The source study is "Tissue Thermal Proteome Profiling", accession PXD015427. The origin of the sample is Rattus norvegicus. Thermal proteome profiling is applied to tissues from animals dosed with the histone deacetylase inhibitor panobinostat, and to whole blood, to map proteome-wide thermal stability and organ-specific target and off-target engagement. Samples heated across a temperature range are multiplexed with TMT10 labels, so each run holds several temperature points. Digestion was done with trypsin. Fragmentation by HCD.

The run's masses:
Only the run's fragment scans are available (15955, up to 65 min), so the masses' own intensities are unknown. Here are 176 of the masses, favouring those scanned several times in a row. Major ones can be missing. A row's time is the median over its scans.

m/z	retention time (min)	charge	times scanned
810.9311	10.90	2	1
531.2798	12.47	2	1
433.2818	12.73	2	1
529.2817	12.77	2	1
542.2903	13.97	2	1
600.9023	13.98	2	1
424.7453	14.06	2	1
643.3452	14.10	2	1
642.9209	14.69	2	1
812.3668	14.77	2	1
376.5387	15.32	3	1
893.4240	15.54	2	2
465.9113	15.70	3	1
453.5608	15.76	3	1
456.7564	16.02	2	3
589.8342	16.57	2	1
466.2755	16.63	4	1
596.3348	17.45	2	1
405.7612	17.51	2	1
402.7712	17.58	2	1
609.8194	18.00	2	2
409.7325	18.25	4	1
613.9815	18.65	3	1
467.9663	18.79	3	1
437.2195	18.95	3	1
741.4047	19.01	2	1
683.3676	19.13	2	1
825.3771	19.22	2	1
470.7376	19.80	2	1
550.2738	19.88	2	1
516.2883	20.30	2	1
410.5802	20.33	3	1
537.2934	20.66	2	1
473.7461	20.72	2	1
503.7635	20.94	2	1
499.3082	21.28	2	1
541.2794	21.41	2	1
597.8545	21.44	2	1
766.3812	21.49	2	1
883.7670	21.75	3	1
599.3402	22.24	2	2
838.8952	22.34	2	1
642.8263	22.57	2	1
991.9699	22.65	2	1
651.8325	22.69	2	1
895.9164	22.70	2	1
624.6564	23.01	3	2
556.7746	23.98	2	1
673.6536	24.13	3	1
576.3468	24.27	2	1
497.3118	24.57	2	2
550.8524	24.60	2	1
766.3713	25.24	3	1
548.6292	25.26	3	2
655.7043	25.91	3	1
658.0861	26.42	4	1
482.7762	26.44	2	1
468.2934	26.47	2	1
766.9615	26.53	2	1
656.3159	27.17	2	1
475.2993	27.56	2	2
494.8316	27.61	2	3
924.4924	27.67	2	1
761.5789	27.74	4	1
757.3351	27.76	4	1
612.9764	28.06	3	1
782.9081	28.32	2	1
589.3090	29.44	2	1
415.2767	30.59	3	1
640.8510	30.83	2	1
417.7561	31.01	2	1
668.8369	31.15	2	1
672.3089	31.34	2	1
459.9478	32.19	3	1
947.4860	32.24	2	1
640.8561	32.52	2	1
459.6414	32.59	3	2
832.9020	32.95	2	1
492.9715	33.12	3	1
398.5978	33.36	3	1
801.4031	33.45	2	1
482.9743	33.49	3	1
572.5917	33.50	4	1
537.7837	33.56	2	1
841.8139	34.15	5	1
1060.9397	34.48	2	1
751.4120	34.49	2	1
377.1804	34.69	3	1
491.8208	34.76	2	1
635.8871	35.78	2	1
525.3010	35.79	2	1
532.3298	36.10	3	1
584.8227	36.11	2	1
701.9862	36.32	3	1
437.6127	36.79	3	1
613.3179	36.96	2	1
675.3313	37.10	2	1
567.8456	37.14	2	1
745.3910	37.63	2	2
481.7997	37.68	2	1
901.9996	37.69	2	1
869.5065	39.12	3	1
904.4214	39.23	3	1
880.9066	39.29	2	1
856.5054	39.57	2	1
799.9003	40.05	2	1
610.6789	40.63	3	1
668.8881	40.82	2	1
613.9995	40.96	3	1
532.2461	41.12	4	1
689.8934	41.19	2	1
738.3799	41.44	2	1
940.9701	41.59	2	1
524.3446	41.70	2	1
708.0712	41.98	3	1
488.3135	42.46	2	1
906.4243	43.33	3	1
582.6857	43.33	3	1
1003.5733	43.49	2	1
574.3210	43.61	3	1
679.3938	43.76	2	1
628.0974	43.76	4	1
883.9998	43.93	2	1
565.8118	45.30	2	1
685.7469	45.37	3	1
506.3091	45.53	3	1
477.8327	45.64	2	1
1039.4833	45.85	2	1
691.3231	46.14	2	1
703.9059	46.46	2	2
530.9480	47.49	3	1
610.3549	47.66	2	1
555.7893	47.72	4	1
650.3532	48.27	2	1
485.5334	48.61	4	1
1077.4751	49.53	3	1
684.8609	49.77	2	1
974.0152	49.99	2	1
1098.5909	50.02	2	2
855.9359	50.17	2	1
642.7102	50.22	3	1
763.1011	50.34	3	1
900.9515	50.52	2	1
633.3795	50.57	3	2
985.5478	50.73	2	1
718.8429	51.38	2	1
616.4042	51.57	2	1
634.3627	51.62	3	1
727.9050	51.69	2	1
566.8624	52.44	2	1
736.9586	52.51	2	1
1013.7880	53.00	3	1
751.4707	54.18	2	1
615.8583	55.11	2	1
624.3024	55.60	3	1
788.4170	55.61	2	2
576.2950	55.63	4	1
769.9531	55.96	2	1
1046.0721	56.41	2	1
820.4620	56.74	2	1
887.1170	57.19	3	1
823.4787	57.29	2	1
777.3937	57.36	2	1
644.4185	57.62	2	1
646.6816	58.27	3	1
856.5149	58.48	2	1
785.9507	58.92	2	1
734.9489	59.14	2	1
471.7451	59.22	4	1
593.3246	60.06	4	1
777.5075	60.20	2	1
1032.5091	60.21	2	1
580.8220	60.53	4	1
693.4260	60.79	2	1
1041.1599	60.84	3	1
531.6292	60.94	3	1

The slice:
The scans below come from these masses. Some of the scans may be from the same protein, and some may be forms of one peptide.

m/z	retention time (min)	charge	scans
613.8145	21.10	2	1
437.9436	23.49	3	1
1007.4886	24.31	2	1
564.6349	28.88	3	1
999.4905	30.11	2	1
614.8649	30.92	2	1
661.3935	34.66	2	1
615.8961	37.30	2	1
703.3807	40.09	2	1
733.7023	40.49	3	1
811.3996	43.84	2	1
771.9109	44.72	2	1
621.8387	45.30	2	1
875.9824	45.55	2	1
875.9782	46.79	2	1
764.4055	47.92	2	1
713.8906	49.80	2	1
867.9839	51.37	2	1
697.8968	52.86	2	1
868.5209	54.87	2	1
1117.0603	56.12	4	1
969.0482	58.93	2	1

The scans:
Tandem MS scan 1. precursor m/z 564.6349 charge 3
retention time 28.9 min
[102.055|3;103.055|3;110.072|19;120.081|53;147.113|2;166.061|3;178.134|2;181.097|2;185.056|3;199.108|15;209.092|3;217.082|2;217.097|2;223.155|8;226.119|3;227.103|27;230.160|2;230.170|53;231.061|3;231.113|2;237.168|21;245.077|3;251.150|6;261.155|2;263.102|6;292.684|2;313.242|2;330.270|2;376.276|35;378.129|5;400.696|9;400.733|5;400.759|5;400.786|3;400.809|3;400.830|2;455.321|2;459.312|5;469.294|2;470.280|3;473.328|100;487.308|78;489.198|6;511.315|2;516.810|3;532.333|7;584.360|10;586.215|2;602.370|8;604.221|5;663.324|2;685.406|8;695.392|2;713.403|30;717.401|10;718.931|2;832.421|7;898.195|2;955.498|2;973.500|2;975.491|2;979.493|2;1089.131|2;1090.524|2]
Call: K(tmt)EPEFDDEPK(tmt) (fairly high, 90%) or (tmt)-KEPEFDDEPK(tmt) (very low, 5%)
Peak annotations under the best match: 102.055 [immonium E], 120.081 [immonium F], 199.108 [internal-EP-CO], 209.092 [internal-EP-H2O], 217.082 [internal-DE-CO], 227.103 [internal-EP], 230.170 [tag ion], 231.061 [internal-DD], 237.168 [y2²⁺], 245.077 [internal-DE], 263.102 [internal-FD], 292.684 [b3²⁺], 330.270 [a1], 376.276 [y1], 378.129 [internal-FDD], 455.321 [y2-H2O], 459.312 [a2], 469.294 [b2-H2O], 470.280 [b2-NH3], 473.328 [y2], 487.308 [b2], 489.198 [internal-PEFD], 584.360 [b3], 602.370 [y3], 604.221 [internal-PEFDD], 685.406 [a4], 695.392 [b4-H2O], 713.403 [b4], 717.401 [y4], 832.421 [y5], 975.491 [b6], 979.493 [y6], 1090.524 [b7]

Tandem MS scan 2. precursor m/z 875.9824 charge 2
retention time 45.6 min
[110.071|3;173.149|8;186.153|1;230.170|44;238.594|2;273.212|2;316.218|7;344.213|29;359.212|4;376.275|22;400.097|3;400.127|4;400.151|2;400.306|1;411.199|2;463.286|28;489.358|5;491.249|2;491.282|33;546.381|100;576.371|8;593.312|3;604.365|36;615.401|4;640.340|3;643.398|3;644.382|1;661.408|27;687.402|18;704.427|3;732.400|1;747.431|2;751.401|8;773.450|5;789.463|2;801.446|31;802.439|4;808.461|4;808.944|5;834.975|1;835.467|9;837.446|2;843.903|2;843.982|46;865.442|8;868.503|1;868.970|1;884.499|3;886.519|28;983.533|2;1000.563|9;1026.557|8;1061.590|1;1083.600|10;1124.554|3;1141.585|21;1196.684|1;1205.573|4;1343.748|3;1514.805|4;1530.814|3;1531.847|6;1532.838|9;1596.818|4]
Call: (tmt)-NFLM(ox)NPQN(deam)GLK(tmt) (high, 99%)
Peak annotations: 230.170 [tag ion], 316.218 [a1], 344.213 [b1], 376.275 [y1], 463.286 [a2], 489.358 [y2], 491.282 [b2], 546.381 [y3], 576.371 [a3], 604.365 [b3], 643.398 [y4-H2O], 644.382 [y4-NH3], 661.408 [y4], 687.402 [b4-CH4SO], 751.401 [b4], 789.463 [y5], 801.446 [b5-CH4SO], 837.446 [a5], 843.982 [prec-CH4SO²⁺], 865.442 [b5], 886.519 [y6], 983.533 [y7-NH3], 1000.563 [y7], 1026.557 [b7-CH4SO], 1083.600 [y8-CH4SO], 1141.585 [b8-CH4SO], 1196.684 [y9-CH4SO], 1205.573 [b8], 1343.748 [y10-CH4SO]

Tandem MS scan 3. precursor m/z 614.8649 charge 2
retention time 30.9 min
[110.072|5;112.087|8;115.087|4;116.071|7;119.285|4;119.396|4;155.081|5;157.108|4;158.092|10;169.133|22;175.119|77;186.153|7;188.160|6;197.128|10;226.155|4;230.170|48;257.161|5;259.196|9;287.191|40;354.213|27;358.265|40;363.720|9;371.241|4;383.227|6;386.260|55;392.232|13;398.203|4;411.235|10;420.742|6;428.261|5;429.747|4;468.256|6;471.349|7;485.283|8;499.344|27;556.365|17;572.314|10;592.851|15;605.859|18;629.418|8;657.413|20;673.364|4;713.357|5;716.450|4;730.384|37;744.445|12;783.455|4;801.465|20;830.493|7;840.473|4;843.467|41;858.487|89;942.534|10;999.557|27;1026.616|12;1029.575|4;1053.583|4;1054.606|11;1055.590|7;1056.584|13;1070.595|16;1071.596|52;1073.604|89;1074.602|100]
Call: (tmt)-GVIGTSGGPVR (high, 99%)
Peak annotations: 112.087 [immonium R-NH3], 155.081 [internal-GP], 157.108 [y1-H2O], 158.092 [y1-NH3], 169.133 [internal-PV-CO], 175.119 [y1], 197.128 [internal-PV], 230.170 [tag ion], 257.161 [y2-NH3], 259.196 [a1], 287.191 [b1], 354.213 [y3-NH3], 358.265 [a2], 371.241 [y3], 386.260 [b2], 411.235 [y4-NH3], 428.261 [y4], 468.256 [y5-NH3], 471.349 [a3], 485.283 [y5], 499.344 [b3], 556.365 [b4], 572.314 [y6], 605.859 [prec-H2O²⁺], 629.418 [a5], 657.413 [b5], 673.364 [y7], 713.357 [y8-NH3], 716.450 [a6], 730.384 [y8], 744.445 [b6], 783.455 [b7-H2O], 801.465 [b7], 830.493 [a8], 840.473 [b8-H2O], 843.467 [y9], 858.487 [b8], 942.534 [y10], 1026.616 [a10], 1054.606 [b10]

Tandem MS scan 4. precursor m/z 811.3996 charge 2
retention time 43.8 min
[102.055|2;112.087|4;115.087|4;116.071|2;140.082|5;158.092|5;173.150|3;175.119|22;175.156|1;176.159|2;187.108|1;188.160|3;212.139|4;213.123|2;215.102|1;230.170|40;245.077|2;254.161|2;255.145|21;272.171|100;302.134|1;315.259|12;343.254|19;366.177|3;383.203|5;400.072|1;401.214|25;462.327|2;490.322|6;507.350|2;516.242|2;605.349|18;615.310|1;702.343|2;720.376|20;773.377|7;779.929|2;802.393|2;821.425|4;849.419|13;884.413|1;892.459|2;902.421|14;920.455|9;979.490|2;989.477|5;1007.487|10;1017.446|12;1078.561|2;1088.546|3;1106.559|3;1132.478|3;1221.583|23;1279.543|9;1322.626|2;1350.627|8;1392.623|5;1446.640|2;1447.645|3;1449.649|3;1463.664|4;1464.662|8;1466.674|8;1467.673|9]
Call: (tmt)-LFDDEASVDEPR (high, 99%)
Peak annotations: 102.055 [immonium E], 112.087 [immonium R-NH3], 158.092 [y1-NH3], 175.119 [y1], 187.108 [internal-SV], 215.102 [internal-VD], 230.170 [tag ion], 245.077 [internal-DE], 254.161 [y2-H2O], 255.145 [y2-NH3], 272.171 [y2], 302.134 [internal-SVD], 315.259 [a1], 343.254 [b1], 383.203 [y3-H2O], 401.214 [y3], 462.327 [a2], 490.322 [b2], 516.242 [y4], 605.349 [b3], 615.310 [y5], 702.343 [y6], 720.376 [b4], 773.377 [y7], 802.393 [prec-H2O²⁺], 821.425 [a5], 849.419 [b5], 884.413 [y8-H2O], 892.459 [a6], 902.421 [y8], 920.455 [b6], 979.490 [a7], 989.477 [b7-H2O], 1007.487 [b7], 1017.446 [y9], 1078.561 [a8], 1088.546 [b8-H2O], 1106.559 [b8], 1132.478 [y10], 1221.583 [b9], 1279.543 [y11], 1322.626 [a10], 1350.627 [b10]

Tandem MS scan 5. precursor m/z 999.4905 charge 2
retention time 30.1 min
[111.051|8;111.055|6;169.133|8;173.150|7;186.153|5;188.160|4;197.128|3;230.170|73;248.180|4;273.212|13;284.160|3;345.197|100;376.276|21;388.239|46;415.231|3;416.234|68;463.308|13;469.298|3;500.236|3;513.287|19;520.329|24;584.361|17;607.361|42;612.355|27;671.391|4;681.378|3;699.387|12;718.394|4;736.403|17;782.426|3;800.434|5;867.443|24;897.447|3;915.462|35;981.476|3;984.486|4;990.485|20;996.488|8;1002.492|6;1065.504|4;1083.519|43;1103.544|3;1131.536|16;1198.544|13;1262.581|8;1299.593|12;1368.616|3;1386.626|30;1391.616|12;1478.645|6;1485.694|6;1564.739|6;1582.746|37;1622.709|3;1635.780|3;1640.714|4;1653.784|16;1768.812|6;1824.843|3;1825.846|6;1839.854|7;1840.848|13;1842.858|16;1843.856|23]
Call: (tmt)-DAPVSTDSEMESGSK(tmt) (high, 99%)
Peak annotations: 169.133 [internal-PV-CO], 197.128 [internal-PV], 230.170 [tag ion], 284.160 [internal-PVS], 345.197 [b1], 376.276 [y1], 388.239 [a2], 416.234 [b2], 463.308 [y2], 500.236 [internal-PVSTD], 513.287 [b3], 520.329 [y3], 584.361 [a4], 607.361 [y4], 612.355 [b4], 671.391 [a5], 681.378 [b5-H2O], 699.387 [b5], 718.394 [y5-H2O], 736.403 [y5], 782.426 [b6-H2O], 800.434 [b6], 867.443 [y6], 897.447 [b7-H2O], 915.462 [b7], 984.486 [b8-H2O], 990.485 [prec-H2O²⁺], 996.488 [y7], 1002.492 [b8], 1065.504 [y8-H2O], 1083.519 [y8], 1103.544 [a9], 1131.536 [b9], 1198.544 [y9], 1262.581 [b10], 1299.593 [y10], 1368.616 [y11-H2O], 1386.626 [y11], 1391.616 [b11], 1478.645 [b12], 1485.694 [y12], 1564.739 [y13-H2O], 1582.746 [y13], 1622.709 [b14], 1635.780 [y14-H2O], 1653.784 [y14]

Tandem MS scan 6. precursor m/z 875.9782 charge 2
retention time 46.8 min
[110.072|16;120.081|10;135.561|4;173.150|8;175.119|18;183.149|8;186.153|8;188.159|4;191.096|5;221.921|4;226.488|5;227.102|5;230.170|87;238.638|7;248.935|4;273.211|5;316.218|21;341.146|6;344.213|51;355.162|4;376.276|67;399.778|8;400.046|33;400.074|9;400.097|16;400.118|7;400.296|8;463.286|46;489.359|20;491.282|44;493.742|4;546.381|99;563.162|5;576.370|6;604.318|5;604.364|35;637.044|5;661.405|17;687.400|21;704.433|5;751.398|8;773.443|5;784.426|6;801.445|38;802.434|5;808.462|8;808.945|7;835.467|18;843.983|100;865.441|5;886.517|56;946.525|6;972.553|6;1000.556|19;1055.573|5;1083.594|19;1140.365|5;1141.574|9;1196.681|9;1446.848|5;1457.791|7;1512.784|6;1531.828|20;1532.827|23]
The same precursor as scan 2. Recurring here: that scan's b4, b5, y1, y2, y3, y4, y6 and y7.
Call: (tmt)-NFLM(ox)NPQN(deam)GLK(tmt) (high, 99%)
Peak annotations: 120.081 [immonium F], 230.170 [tag ion], 316.218 [a1], 341.146 [internal-PQN(deam)], 344.213 [b1], 376.276 [y1], 463.286 [a2], 489.359 [y2], 491.282 [b2], 546.381 [y3], 576.370 [a3], 604.364 [b3], 661.405 [y4], 687.400 [b4-CH4SO], 751.398 [b4], 801.445 [b5-CH4SO], 843.983 [prec-CH4SO²⁺], 865.441 [b5], 886.517 [y6], 1000.556 [y7], 1083.594 [y8-CH4SO], 1141.574 [b8-CH4SO], 1196.681 [y9-CH4SO]

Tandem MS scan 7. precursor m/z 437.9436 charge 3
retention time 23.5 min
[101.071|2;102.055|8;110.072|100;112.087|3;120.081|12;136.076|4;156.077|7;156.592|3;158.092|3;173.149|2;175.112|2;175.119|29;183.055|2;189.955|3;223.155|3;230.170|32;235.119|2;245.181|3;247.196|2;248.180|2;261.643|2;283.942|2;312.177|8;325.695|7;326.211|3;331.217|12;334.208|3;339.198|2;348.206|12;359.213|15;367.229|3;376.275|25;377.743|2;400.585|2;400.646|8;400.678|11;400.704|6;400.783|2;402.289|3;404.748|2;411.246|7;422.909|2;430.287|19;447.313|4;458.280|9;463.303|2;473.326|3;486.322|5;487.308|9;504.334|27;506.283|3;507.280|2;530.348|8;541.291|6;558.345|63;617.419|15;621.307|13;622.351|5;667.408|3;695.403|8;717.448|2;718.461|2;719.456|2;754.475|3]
Call: (tmt)-TVQHLQK(tmt) (high, 99%)
Peak annotations: 101.071 [immonium Q], 110.072 [immonium H], 230.170 [tag ion], 331.217 [b1], 339.198 [b4-H2O²⁺], 348.206 [b4²⁺], 376.275 [y1], 377.743 [y4²⁺], 402.289 [a2], 404.748 [b5²⁺], 430.287 [b2], 486.322 [y2-H2O], 487.308 [y2-NH3], 504.334 [y2], 530.348 [a3], 558.345 [b3], 617.419 [y3], 667.408 [a4], 695.403 [b4], 754.475 [y4]

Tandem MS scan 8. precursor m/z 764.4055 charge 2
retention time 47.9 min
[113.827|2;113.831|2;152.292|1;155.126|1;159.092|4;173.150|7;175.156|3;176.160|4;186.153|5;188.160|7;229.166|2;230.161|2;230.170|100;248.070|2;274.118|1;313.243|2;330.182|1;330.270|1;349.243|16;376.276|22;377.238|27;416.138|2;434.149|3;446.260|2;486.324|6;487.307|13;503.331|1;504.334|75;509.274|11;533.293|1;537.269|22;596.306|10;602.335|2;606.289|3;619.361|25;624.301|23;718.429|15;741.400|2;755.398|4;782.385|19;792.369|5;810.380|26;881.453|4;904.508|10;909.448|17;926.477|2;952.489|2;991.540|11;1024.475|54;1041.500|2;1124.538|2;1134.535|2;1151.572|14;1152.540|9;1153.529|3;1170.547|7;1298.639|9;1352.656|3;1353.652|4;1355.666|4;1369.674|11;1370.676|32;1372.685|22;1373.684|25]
Call: (tmt)-FC(cam)SWVDQK(tmt) (high, 99%)
Peak annotations: 159.092 [immonium W], 230.170 [tag ion], 248.070 [internal-C(cam)S], 274.118 [internal-SW], 349.243 [a1], 376.276 [y1], 377.238 [b1], 416.138 [internal-C(cam)SW-H2O], 434.149 [internal-C(cam)SW], 486.324 [y2-H2O], 487.307 [y2-NH3], 504.334 [y2], 509.274 [a2], 537.269 [b2], 596.306 [a3], 602.335 [y3-NH3], 606.289 [b3-H2O], 619.361 [y3], 624.301 [b3], 718.429 [y4], 755.398 [prec-H2O²⁺], 782.385 [a4], 792.369 [b4-H2O], 810.380 [b4], 881.453 [a5], 904.508 [y5], 909.448 [b5], 991.540 [y6], 1024.475 [b6], 1124.538 [a7], 1151.572 [y7], 1152.540 [b7]

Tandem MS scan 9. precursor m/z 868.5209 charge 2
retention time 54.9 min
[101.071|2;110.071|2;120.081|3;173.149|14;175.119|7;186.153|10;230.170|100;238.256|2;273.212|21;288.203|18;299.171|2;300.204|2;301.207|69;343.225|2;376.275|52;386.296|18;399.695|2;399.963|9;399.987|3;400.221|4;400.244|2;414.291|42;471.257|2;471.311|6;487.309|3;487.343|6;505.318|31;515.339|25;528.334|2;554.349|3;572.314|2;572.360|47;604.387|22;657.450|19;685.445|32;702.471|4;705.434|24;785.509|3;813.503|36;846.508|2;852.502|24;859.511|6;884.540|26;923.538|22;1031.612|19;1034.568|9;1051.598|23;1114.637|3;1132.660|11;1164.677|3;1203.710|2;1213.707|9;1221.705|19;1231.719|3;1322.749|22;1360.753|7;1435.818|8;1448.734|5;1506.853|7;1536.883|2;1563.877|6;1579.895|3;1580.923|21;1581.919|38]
Call: (tmt)-AITGIQAFTVEK(tmt) (high, 99%)
Peak annotations: 101.071 [immonium Q], 120.081 [immonium F], 230.170 [tag ion], 273.212 [a1], 299.171 [internal-GIQ], 301.207 [b1], 376.275 [y1], 386.296 [a2], 400.221 [internal-TGIQ], 414.291 [b2], 487.309 [y2-H2O], 487.343 [a3], 505.318 [y2], 515.339 [b3], 554.349 [b4-H2O], 572.360 [b4], 604.387 [y3], 657.450 [a5], 685.445 [b5], 705.434 [y4], 785.509 [a6], 813.503 [b6], 852.502 [y5], 859.511 [prec-H2O²⁺], 884.540 [b7], 923.538 [y6], 1031.612 [b8], 1034.568 [y7-NH3], 1051.598 [y7], 1114.637 [b9-H2O], 1132.660 [b9], 1164.677 [y8], 1213.707 [b10-H2O], 1221.705 [y9], 1231.719 [b10], 1322.749 [y10]

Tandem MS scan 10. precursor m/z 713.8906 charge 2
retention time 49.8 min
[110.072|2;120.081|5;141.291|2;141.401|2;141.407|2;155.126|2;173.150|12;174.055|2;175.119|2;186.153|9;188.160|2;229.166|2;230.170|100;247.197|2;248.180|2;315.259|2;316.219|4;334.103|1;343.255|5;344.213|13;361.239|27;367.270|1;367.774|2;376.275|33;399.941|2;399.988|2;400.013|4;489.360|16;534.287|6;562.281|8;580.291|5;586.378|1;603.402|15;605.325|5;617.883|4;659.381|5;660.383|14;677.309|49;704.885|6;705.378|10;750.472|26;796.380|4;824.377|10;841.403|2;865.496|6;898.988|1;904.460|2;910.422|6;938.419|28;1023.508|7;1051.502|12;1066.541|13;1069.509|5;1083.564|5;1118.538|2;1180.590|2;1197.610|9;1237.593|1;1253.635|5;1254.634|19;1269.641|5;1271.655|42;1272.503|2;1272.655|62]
Call: (tmt)-NW(diox)DFNLK(tmt) (fairly high, 90%)
Peak annotations: 120.081 [immonium F], 230.170 [tag ion], 316.219 [a1], 334.103 [internal-W(diox)D], 344.213 [b1], 376.275 [y1], 489.360 [y2], 534.287 [a2], 562.281 [b2], 586.378 [y3-NH3], 603.402 [y3], 677.309 [b3], 704.885 [prec-H2O²⁺], 705.378 [prec-NH3²⁺], 750.472 [y4], 796.380 [a4], 824.377 [b4], 865.496 [y5], 910.422 [a5], 938.419 [b5], 1023.508 [a6], 1051.502 [b6], 1066.541 [y6-NH3], 1083.564 [y6]

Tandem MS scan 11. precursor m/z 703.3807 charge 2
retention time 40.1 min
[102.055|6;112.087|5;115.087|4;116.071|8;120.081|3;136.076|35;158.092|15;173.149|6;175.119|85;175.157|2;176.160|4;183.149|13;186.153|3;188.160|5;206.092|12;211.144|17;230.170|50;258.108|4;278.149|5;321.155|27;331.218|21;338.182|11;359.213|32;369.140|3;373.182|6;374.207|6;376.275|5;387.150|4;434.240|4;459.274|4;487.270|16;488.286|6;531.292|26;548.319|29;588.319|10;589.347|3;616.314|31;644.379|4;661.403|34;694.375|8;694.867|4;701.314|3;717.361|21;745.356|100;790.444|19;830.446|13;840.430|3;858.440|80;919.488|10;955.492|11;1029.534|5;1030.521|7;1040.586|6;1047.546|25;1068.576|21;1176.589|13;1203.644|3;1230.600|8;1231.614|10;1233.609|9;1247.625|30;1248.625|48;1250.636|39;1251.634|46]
Call: (tmt)-EQEELPLYR (high, 99%)
Peak annotations: 102.055 [immonium E], 112.087 [immonium R-NH3], 136.076 [immonium Y], 158.092 [y1-NH3], 175.119 [y1], 183.149 [internal-LP-CO], 211.144 [internal-LP], 230.170 [tag ion], 258.108 [internal-QE], 321.155 [y2-NH3], 331.218 [a1], 338.182 [y2], 359.213 [b1], 369.140 [internal-QEE-H2O], 374.207 [internal-PLY], 387.150 [internal-QEE], 434.240 [y3-NH3], 459.274 [a2], 487.270 [b2], 531.292 [y4-NH3], 548.319 [y4], 588.319 [a3], 616.314 [b3], 644.379 [y5-NH3], 661.403 [y5], 694.375 [prec-H2O²⁺], 694.867 [prec-NH3²⁺], 717.361 [a4], 745.356 [b4], 790.444 [y6], 830.446 [a5], 840.430 [b5-H2O], 858.440 [b5], 919.488 [y7], 955.492 [b6], 1029.534 [y8-H2O], 1030.521 [y8-NH3], 1040.586 [a7], 1047.546 [y8], 1068.576 [b7]

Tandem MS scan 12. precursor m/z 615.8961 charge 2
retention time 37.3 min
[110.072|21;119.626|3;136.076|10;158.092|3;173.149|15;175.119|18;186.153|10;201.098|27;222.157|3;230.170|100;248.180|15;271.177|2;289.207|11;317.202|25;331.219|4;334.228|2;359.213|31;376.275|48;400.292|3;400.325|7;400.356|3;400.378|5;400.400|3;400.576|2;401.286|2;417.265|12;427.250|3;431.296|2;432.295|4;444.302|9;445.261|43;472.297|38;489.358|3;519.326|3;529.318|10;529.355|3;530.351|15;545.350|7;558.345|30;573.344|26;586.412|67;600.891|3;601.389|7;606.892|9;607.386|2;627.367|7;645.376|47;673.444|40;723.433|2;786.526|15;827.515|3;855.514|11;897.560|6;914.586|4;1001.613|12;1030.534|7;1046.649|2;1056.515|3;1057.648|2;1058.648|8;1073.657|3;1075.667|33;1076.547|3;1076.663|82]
Call: (tmt)-SQLSPIK(tmt) (fairly high, 95%)
Peak annotations: 230.170 [tag ion], 289.207 [a1], 317.202 [b1], 376.275 [y1], 417.265 [a2], 427.250 [b2-H2O], 445.261 [b2], 489.358 [y2], 530.351 [a3], 558.345 [b3], 586.412 [y3], 606.892 [prec-H2O²⁺], 607.386 [prec-NH3²⁺], 627.367 [b4-H2O], 645.376 [b4], 673.444 [y4], 786.526 [y5], 827.515 [a6], 855.514 [b6], 897.560 [y6-NH3], 914.586 [y6]

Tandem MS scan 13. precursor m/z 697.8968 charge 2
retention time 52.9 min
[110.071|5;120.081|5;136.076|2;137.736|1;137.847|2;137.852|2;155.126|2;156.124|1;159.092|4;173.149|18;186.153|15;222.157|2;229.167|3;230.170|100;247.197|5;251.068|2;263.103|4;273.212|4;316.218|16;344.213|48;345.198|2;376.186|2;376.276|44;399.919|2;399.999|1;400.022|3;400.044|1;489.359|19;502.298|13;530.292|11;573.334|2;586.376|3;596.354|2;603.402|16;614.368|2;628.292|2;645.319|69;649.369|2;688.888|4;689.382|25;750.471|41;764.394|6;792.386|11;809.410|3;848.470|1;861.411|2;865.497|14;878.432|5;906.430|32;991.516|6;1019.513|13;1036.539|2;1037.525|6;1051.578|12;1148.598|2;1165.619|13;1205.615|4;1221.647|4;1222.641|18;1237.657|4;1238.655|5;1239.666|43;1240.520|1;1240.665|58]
Relative to scan 10, this peptide measures about 31.99 Da lighter. Shared peaks include scan 10's b1, y1, y2, y3, y4 and y5. Moved by the same mass: scan 10's b2 to 530.292, b3 to 645.319, b4 to 792.386, b5 to 906.430, b6 to 1019.513.
Call: (tmt)-NWDFNLK(tmt) (high, 99%)
Peak annotations: 120.081 [immonium F], 159.092 [immonium W], 230.170 [tag ion], 263.103 [internal-DF], 316.218 [a1], 344.213 [b1], 376.276 [y1], 489.359 [y2], 502.298 [a2], 530.292 [b2], 586.376 [y3-NH3], 603.402 [y3], 628.292 [b3-NH3], 645.319 [b3], 688.888 [prec-H2O²⁺], 689.382 [prec-NH3²⁺], 750.471 [y4], 764.394 [a4], 792.386 [b4], 848.470 [y5-NH3], 865.497 [y5], 878.432 [a5], 906.430 [b5], 991.516 [a6], 1019.513 [b6], 1051.578 [y6]

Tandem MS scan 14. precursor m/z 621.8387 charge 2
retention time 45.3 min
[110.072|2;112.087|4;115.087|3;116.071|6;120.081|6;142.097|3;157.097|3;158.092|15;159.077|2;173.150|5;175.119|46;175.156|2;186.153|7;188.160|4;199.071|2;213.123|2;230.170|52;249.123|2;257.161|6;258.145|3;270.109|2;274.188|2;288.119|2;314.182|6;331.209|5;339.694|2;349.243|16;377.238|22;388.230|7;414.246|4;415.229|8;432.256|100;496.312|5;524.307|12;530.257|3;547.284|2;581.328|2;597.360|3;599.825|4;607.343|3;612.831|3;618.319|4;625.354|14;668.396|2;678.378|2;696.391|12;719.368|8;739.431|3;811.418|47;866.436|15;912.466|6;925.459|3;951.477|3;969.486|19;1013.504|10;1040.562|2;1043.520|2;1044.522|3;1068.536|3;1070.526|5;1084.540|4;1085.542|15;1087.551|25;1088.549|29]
Call: (tmt)-FFTADTGVR (high, 99%)
Peak annotations: 112.087 [immonium R-NH3], 120.081 [immonium F], 157.097 [internal-GV], 158.092 [y1-NH3], 159.077 [internal-TG], 175.119 [y1], 230.170 [tag ion], 249.123 [internal-FT], 257.161 [y2-NH3], 258.145 [internal-TGV], 270.109 [internal-TAD-H2O], 274.188 [y2], 288.119 [internal-TAD], 314.182 [y3-NH3], 331.209 [y3], 349.243 [a1], 377.238 [b1], 414.246 [y4-H2O], 415.229 [y4-NH3], 432.256 [y4], 496.312 [a2], 524.307 [b2], 530.257 [y5-NH3], 547.284 [y5], 597.360 [a3], 607.343 [b3-H2O], 612.831 [prec-H2O²⁺], 618.319 [y6], 625.354 [b3], 668.396 [a4], 678.378 [b4-H2O], 696.391 [b4], 719.368 [y7], 811.418 [b5], 866.436 [y8], 912.466 [b6], 951.477 [b7-H2O], 969.486 [b7]

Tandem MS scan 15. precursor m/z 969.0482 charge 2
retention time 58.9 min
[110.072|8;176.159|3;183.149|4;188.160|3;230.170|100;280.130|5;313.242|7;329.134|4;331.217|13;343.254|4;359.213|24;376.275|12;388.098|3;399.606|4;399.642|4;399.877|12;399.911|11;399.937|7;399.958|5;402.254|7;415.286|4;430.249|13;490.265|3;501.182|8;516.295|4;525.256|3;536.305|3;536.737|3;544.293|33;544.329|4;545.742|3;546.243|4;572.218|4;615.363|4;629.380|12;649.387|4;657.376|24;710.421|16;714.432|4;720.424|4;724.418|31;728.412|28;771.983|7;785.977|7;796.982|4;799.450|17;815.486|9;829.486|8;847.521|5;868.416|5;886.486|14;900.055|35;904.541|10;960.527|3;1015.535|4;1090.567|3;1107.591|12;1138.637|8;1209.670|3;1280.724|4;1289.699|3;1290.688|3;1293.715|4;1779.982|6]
Call: (tmt)-EANLAASFGK(tmt)PINF (high, 99%)
Peak annotations: 230.170 [tag ion], 280.130 [y2], 331.217 [a1], 359.213 [b1], 402.254 [a2], 415.286 [internal-GK(tmt)], 430.249 [b2], 490.265 [y4], 516.295 [a3], 544.293 [b3], 629.380 [a4], 649.387 [internal-SFGK(tmt)], 657.376 [b4], 724.418 [b10²⁺], 728.412 [b5], 799.450 [b6], 829.486 [b12²⁺], 847.521 [y5], 886.486 [b7], 904.541 [y6], 960.527 [prec-NH3²⁺], 1015.535 [b8-H2O], 1090.567 [b9], 1138.637 [y8], 1209.670 [y9], 1280.724 [y10]

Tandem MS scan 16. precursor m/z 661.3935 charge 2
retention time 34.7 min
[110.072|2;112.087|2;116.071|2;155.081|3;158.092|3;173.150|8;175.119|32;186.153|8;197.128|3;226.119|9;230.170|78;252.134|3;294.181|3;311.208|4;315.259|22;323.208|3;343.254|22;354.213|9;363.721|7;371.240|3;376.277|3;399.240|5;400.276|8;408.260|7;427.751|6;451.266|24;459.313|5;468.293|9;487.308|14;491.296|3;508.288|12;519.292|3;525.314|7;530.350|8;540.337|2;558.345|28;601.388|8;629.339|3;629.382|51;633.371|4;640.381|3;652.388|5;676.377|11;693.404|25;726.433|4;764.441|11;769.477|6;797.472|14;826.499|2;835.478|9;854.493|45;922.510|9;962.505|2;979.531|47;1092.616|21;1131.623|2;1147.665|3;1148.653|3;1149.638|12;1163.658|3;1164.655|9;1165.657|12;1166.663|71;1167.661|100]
Call: (tmt)-LGSAAPAGPPVR (high, 99%)
Peak annotations: 112.087 [immonium R-NH3], 155.081 [internal-GP], 158.092 [y1-NH3], 175.119 [y1], 197.128 [internal-PV], 226.119 [internal-PAG], 230.170 [tag ion], 252.134 [internal-GPP], 294.181 [internal-PPV], 315.259 [a1], 343.254 [b1], 354.213 [y3-NH3], 371.240 [y3], 400.276 [b2], 451.266 [y4-NH3], 459.313 [a3], 468.293 [y4], 487.308 [b3], 508.288 [y5-NH3], 519.292 [internal-PAGPPV], 525.314 [y5], 530.350 [a4], 540.337 [b4-H2O], 558.345 [b4], 601.388 [a5], 629.382 [b5], 652.388 [prec-H2O²⁺], 676.377 [y7-NH3], 693.404 [y7], 726.433 [b6], 764.441 [y8], 769.477 [a7], 797.472 [b7], 826.499 [a8], 835.478 [y9], 854.493 [b8], 922.510 [y10], 962.505 [y11-NH3], 979.531 [y11], 1147.665 [b11]

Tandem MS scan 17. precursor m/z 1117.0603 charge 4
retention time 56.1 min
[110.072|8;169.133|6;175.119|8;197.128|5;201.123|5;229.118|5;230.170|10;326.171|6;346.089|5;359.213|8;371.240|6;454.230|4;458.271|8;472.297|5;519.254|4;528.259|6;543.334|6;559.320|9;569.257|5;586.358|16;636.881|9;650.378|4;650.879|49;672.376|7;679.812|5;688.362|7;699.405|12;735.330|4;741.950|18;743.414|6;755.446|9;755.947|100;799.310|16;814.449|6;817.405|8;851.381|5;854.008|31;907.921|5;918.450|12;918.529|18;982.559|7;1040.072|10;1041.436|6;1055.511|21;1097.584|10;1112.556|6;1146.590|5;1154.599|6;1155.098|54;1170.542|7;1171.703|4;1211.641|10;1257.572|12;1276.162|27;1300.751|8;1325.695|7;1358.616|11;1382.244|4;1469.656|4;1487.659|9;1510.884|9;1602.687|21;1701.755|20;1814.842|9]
Call: (tmt)-ELAEAAK(tmt)EPLPVEQDDDIEVIVDETSDHTEETSPVR picked at isotope +1 (high, 99%)
Peak annotations: 110.072 [immonium H], 169.133 [internal-PV-CO], 175.119 [y1], 197.128 [internal-PV], 201.123 [internal-VE-CO], 229.118 [internal-VE], 230.170 [tag ion], 326.171 [internal-PVE], 346.089 [internal-DDD], 359.213 [b1], 371.240 [y3], 454.230 [internal-PVEQ], 458.271 [y4], 472.297 [b2], 519.254 [y9-H2O²⁺], 528.259 [y9²⁺], 543.334 [b3], 559.320 [y5], 569.257 [internal-PVEQD], 586.358 [b7²⁺], 650.879 [b8²⁺], 672.376 [b4], 679.812 [y12²⁺], 688.362 [y6], 699.405 [b9²⁺], 735.330 [y13-H2O²⁺], 743.414 [b5], 755.947 [b10²⁺], 814.449 [b6], 817.405 [y7], 851.381 [y15²⁺], 854.008 [b12²⁺], 907.921 [y16²⁺], 918.450 [y8], 918.529 [b13²⁺], 982.559 [b14²⁺], 1040.072 [b15²⁺], 1055.511 [y9], 1097.584 [b16²⁺], 1112.556 [prec-NH3⁴⁺], 1146.590 [b17-NH3²⁺], 1155.098 [b17²⁺], 1170.542 [y10], 1171.703 [b7], 1211.641 [b18²⁺], 1257.572 [y11], 1276.162 [b19²⁺], 1300.751 [b8], 1325.695 [b20²⁺], 1358.616 [y12], 1382.244 [b21²⁺], 1469.656 [y13-H2O], 1487.659 [y13], 1510.884 [b10], 1602.687 [y14], 1701.755 [y15], 1814.842 [y16]

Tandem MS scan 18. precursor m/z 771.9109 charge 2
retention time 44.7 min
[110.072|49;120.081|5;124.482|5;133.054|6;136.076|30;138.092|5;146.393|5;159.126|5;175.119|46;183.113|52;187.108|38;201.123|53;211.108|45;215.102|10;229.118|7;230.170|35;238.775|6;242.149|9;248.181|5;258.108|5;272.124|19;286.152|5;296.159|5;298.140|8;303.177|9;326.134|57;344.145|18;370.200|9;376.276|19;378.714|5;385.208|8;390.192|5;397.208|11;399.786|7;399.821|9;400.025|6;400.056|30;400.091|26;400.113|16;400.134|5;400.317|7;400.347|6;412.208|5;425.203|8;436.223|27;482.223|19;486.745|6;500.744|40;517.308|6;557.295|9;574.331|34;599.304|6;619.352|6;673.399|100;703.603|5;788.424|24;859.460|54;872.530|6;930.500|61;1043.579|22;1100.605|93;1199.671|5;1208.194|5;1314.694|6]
Call: unassigned

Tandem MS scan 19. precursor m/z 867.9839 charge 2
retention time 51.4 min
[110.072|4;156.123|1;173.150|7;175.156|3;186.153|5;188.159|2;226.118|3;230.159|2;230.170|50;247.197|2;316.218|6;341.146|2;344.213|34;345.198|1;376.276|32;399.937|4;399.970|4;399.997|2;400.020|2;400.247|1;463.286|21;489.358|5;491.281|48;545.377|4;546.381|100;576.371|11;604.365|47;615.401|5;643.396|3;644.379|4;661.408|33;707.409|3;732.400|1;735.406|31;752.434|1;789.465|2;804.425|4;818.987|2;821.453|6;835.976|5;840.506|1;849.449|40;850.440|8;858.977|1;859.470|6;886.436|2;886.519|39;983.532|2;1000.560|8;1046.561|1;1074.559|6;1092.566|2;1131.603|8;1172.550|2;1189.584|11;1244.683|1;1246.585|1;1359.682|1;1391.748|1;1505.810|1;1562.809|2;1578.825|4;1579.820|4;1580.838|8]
Against scan 6, the neutral mass is about 15.99 Da lighter. Recurring here: that scan's b2, b3, y1, y2, y3, y4, y6 and y7. Moved by the same mass: that scan's b4 to 735.406, b5 to 849.449.
Call: (tmt)-NFLMNPQN(deam)GLK(tmt) (high, 99%)
Peak annotations: 226.118 [internal-PQ], 230.170 [tag ion], 316.218 [a1], 341.146 [internal-PQN(deam)], 344.213 [b1], 376.276 [y1], 463.286 [a2], 489.358 [y2], 491.281 [b2], 546.381 [y3], 576.371 [a3], 604.365 [b3], 643.396 [y4-H2O], 644.379 [y4-NH3], 661.408 [y4], 707.409 [a4], 735.406 [b4], 789.465 [y5], 821.453 [a5], 849.449 [b5], 858.977 [prec-H2O²⁺], 859.470 [prec-NH3²⁺], 886.519 [y6], 983.532 [y7-NH3], 1000.560 [y7], 1046.561 [a7], 1074.559 [b7], 1131.603 [y8], 1172.550 [b8-NH3], 1189.584 [b8], 1244.683 [y9], 1359.682 [b10], 1391.748 [y10]

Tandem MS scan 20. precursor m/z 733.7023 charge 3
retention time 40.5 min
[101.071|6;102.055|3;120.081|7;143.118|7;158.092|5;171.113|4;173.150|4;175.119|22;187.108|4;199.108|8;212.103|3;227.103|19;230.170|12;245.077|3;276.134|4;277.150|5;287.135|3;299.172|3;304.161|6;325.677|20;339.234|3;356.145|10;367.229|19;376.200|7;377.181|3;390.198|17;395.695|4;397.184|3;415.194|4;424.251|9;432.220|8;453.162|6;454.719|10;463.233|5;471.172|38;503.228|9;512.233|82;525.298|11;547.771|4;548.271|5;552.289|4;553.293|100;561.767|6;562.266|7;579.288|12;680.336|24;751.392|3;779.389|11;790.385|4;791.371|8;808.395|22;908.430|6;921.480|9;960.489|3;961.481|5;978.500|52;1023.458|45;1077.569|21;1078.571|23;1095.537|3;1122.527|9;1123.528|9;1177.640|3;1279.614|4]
Call: (tmt)-HGEPEEDVVGLQTFQER (high, 99%)
Peak annotations: 101.071 [immonium Q], 102.055 [immonium E], 120.081 [immonium F], 143.118 [internal-GL-CO], 158.092 [y1-NH3], 171.113 [internal-GL], 175.119 [y1], 199.108 [internal-EP-CO], 227.103 [internal-EP], 230.170 [tag ion], 245.077 [internal-ED], 276.134 [internal-FQ], 277.150 [b3²⁺], 287.135 [y2-NH3], 299.172 [internal-GLQ], 304.161 [y2], 325.677 [b4²⁺], 339.234 [a1], 356.145 [internal-EPE], 367.229 [b1], 377.181 [internal-QTF], 390.198 [b5²⁺], 395.695 [y6-H2O²⁺], 415.194 [y3-NH3], 424.251 [b2], 432.220 [y3], 454.719 [b6²⁺], 471.172 [internal-PEED], 503.228 [b7-H2O²⁺], 512.233 [b7²⁺], 525.298 [a3], 553.293 [b3], 561.767 [b8²⁺], 562.266 [y4-NH3], 579.288 [y4], 680.336 [y5], 751.392 [a5], 779.389 [b5], 790.385 [y6-H2O], 791.371 [y6-NH3], 808.395 [y6], 908.430 [b6], 921.480 [y7], 960.489 [y8-H2O], 961.481 [y8-NH3], 978.500 [y8], 1023.458 [b7], 1077.569 [y9], 1078.571 [y9 isotope], 1122.527 [b8], 1123.528 [b8 isotope]

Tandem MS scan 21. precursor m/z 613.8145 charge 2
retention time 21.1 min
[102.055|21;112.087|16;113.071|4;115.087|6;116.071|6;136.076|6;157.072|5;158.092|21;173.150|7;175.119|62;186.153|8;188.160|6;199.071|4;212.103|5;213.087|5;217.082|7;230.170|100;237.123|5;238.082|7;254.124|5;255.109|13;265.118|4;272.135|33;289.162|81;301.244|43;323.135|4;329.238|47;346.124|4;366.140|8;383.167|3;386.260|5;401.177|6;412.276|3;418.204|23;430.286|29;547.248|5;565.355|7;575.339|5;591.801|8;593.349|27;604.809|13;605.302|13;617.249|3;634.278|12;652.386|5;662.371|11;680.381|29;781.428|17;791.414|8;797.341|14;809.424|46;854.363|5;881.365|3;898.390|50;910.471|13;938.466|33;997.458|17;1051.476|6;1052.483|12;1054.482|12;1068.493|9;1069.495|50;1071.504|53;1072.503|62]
Call: (tmt)-VTYSEENR (high, 99%)
Peak annotations: 102.055 [immonium E], 112.087 [immonium R-NH3], 136.076 [immonium Y], 158.092 [y1-NH3], 175.119 [y1], 199.071 [internal-SE-H2O], 217.082 [internal-SE], 230.170 [tag ion], 265.118 [y4-H2O²⁺], 272.135 [y2-NH3], 289.162 [y2], 301.244 [a1], 329.238 [b1], 346.124 [internal-SEE], 401.177 [y3-NH3], 412.276 [b2-H2O], 418.204 [y3], 430.286 [b2], 547.248 [y4], 565.355 [a3], 575.339 [b3-H2O], 593.349 [b3], 604.809 [prec-H2O²⁺], 605.302 [prec-NH3²⁺], 617.249 [y5-NH3], 634.278 [y5], 652.386 [a4], 662.371 [b4-H2O], 680.381 [b4], 781.428 [a5], 791.414 [b5-H2O], 797.341 [y6], 809.424 [b5], 881.365 [y7-NH3], 898.390 [y7], 910.471 [a6], 938.466 [b6]

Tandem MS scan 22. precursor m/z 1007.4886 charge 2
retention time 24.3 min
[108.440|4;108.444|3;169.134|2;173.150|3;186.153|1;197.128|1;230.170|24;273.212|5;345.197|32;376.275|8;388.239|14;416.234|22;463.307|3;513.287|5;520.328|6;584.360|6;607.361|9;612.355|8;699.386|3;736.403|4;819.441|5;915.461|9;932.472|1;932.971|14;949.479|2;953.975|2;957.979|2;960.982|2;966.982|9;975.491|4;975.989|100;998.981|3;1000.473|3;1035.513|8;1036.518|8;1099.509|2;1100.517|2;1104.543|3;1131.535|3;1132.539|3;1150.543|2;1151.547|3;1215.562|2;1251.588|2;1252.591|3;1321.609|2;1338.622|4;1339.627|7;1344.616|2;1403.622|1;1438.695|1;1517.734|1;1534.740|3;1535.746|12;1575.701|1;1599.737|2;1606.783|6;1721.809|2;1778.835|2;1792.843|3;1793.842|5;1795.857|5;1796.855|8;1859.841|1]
Relative to scan 5, this peptide measures about 16.00 Da heavier. Recurring here: scan 5's b5, b7, b9, y1, y2, y3, y4 and y5. Moved by the same mass: that scan's y8 to 1099.509.
Call: (tmt)-DAPVSTDSEM(ox)ESGSK(tmt) (high, 99%)
Peak annotations: 230.170 [tag ion], 345.197 [b1], 376.275 [y1], 388.239 [a2], 416.234 [b2], 463.307 [y2], 513.287 [b3], 520.328 [y3], 584.360 [a4], 607.361 [y4], 612.355 [b4], 699.386 [b5], 736.403 [y5], 819.441 [y6-CH4SO], 915.461 [b7], 975.491 [prec-CH4SO²⁺], 998.981 [prec-NH3²⁺], 1035.513 [y8-CH4SO], 1036.518 [y8-CH4SO isotope], 1099.509 [y8], 1100.517 [y8 isotope], 1131.535 [b9], 1132.539 [b9 isotope], 1150.543 [y9-CH4SO], 1151.547 [y9-CH4SO isotope], 1251.588 [y10-CH4SO], 1338.622 [y11-CH4SO], 1339.627 [y11-CH4SO isotope], 1534.740 [y13-CH4SO]

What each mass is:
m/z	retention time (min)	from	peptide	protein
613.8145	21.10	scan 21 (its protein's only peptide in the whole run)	(tmt)-VTYSEENR	Slc14a1 (rests on one peptide)
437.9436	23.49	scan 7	(tmt)-TVQHLQK(tmt)	Arhgap25
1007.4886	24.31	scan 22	(tmt)-DAPVSTDSEM(ox)ESGSK(tmt)	Arhgap25
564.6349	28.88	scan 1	K(tmt)EPEFDDEPK(tmt) (site uncertain)	Thrap3
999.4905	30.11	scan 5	(tmt)-DAPVSTDSEMESGSK(tmt)	Arhgap25
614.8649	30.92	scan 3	(tmt)-GVIGTSGGPVR	Coch
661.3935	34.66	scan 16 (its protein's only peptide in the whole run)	(tmt)-LGSAAPAGPPVR	Carnmt1 (rests on one peptide)
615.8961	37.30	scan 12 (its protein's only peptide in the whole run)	(tmt)-SQLSPIK(tmt)	Mtif2 (rests on one peptide)
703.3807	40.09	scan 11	(tmt)-EQEELPLYR	Patj
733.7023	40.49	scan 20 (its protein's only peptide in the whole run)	(tmt)-HGEPEEDVVGLQTFQER	Nup155 (rests on one peptide)
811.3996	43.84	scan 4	(tmt)-LFDDEASVDEPR	Patj
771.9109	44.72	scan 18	unlabelled	-
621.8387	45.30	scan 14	(tmt)-FFTADTGVR	Coch
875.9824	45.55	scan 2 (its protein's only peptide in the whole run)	(tmt)-NFLM(ox)NPQN(deam)GLK(tmt)	Ublcp1 (rests on one peptide)
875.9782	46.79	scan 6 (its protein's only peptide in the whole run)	(tmt)-NFLM(ox)NPQN(deam)GLK(tmt)	Ublcp1 (rests on one peptide)
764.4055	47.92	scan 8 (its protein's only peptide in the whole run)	(tmt)-FC(cam)SWVDQK(tmt)	Bpgm (rests on one peptide)
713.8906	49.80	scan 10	(tmt)-NW(diox)DFNLK(tmt)	Arhgap25
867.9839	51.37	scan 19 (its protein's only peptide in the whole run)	(tmt)-NFLMNPQN(deam)GLK(tmt)	Ublcp1 (rests on one peptide)
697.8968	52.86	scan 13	(tmt)-NWDFNLK(tmt)	Arhgap25
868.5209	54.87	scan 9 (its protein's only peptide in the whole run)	(tmt)-AITGIQAFTVEK(tmt)	Gcdh (rests on one peptide)
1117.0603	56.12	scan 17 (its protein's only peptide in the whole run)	(tmt)-ELAEAAK(tmt)EPLPVEQDDDIEVIVDETSDHTEETSPVR picked at isotope +1	Atg16l1 (rests on one peptide)
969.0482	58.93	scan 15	(tmt)-EANLAASFGK(tmt)PINF	Dld

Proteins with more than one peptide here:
- Scans 3 and 14: 2 peptides of Cochlin (Coch, A0ABK0LJ20). These scans cover residues 106-116 and 280-288 of its 575 residues.
- Scans 4 and 11: 2 peptides of InaD-like protein (Patj, F1MAD2). These scans cover residues 641-652 and 1018-1026 of its 1836 residues.
- Scans 5, 7, 10, 13 and 22: 3 peptides of Rho GTPase activating protein 25 (Arhgap25, D3ZGL1). These scans cover residues 8-14, 530-544 and 557-563 of its 648 residues.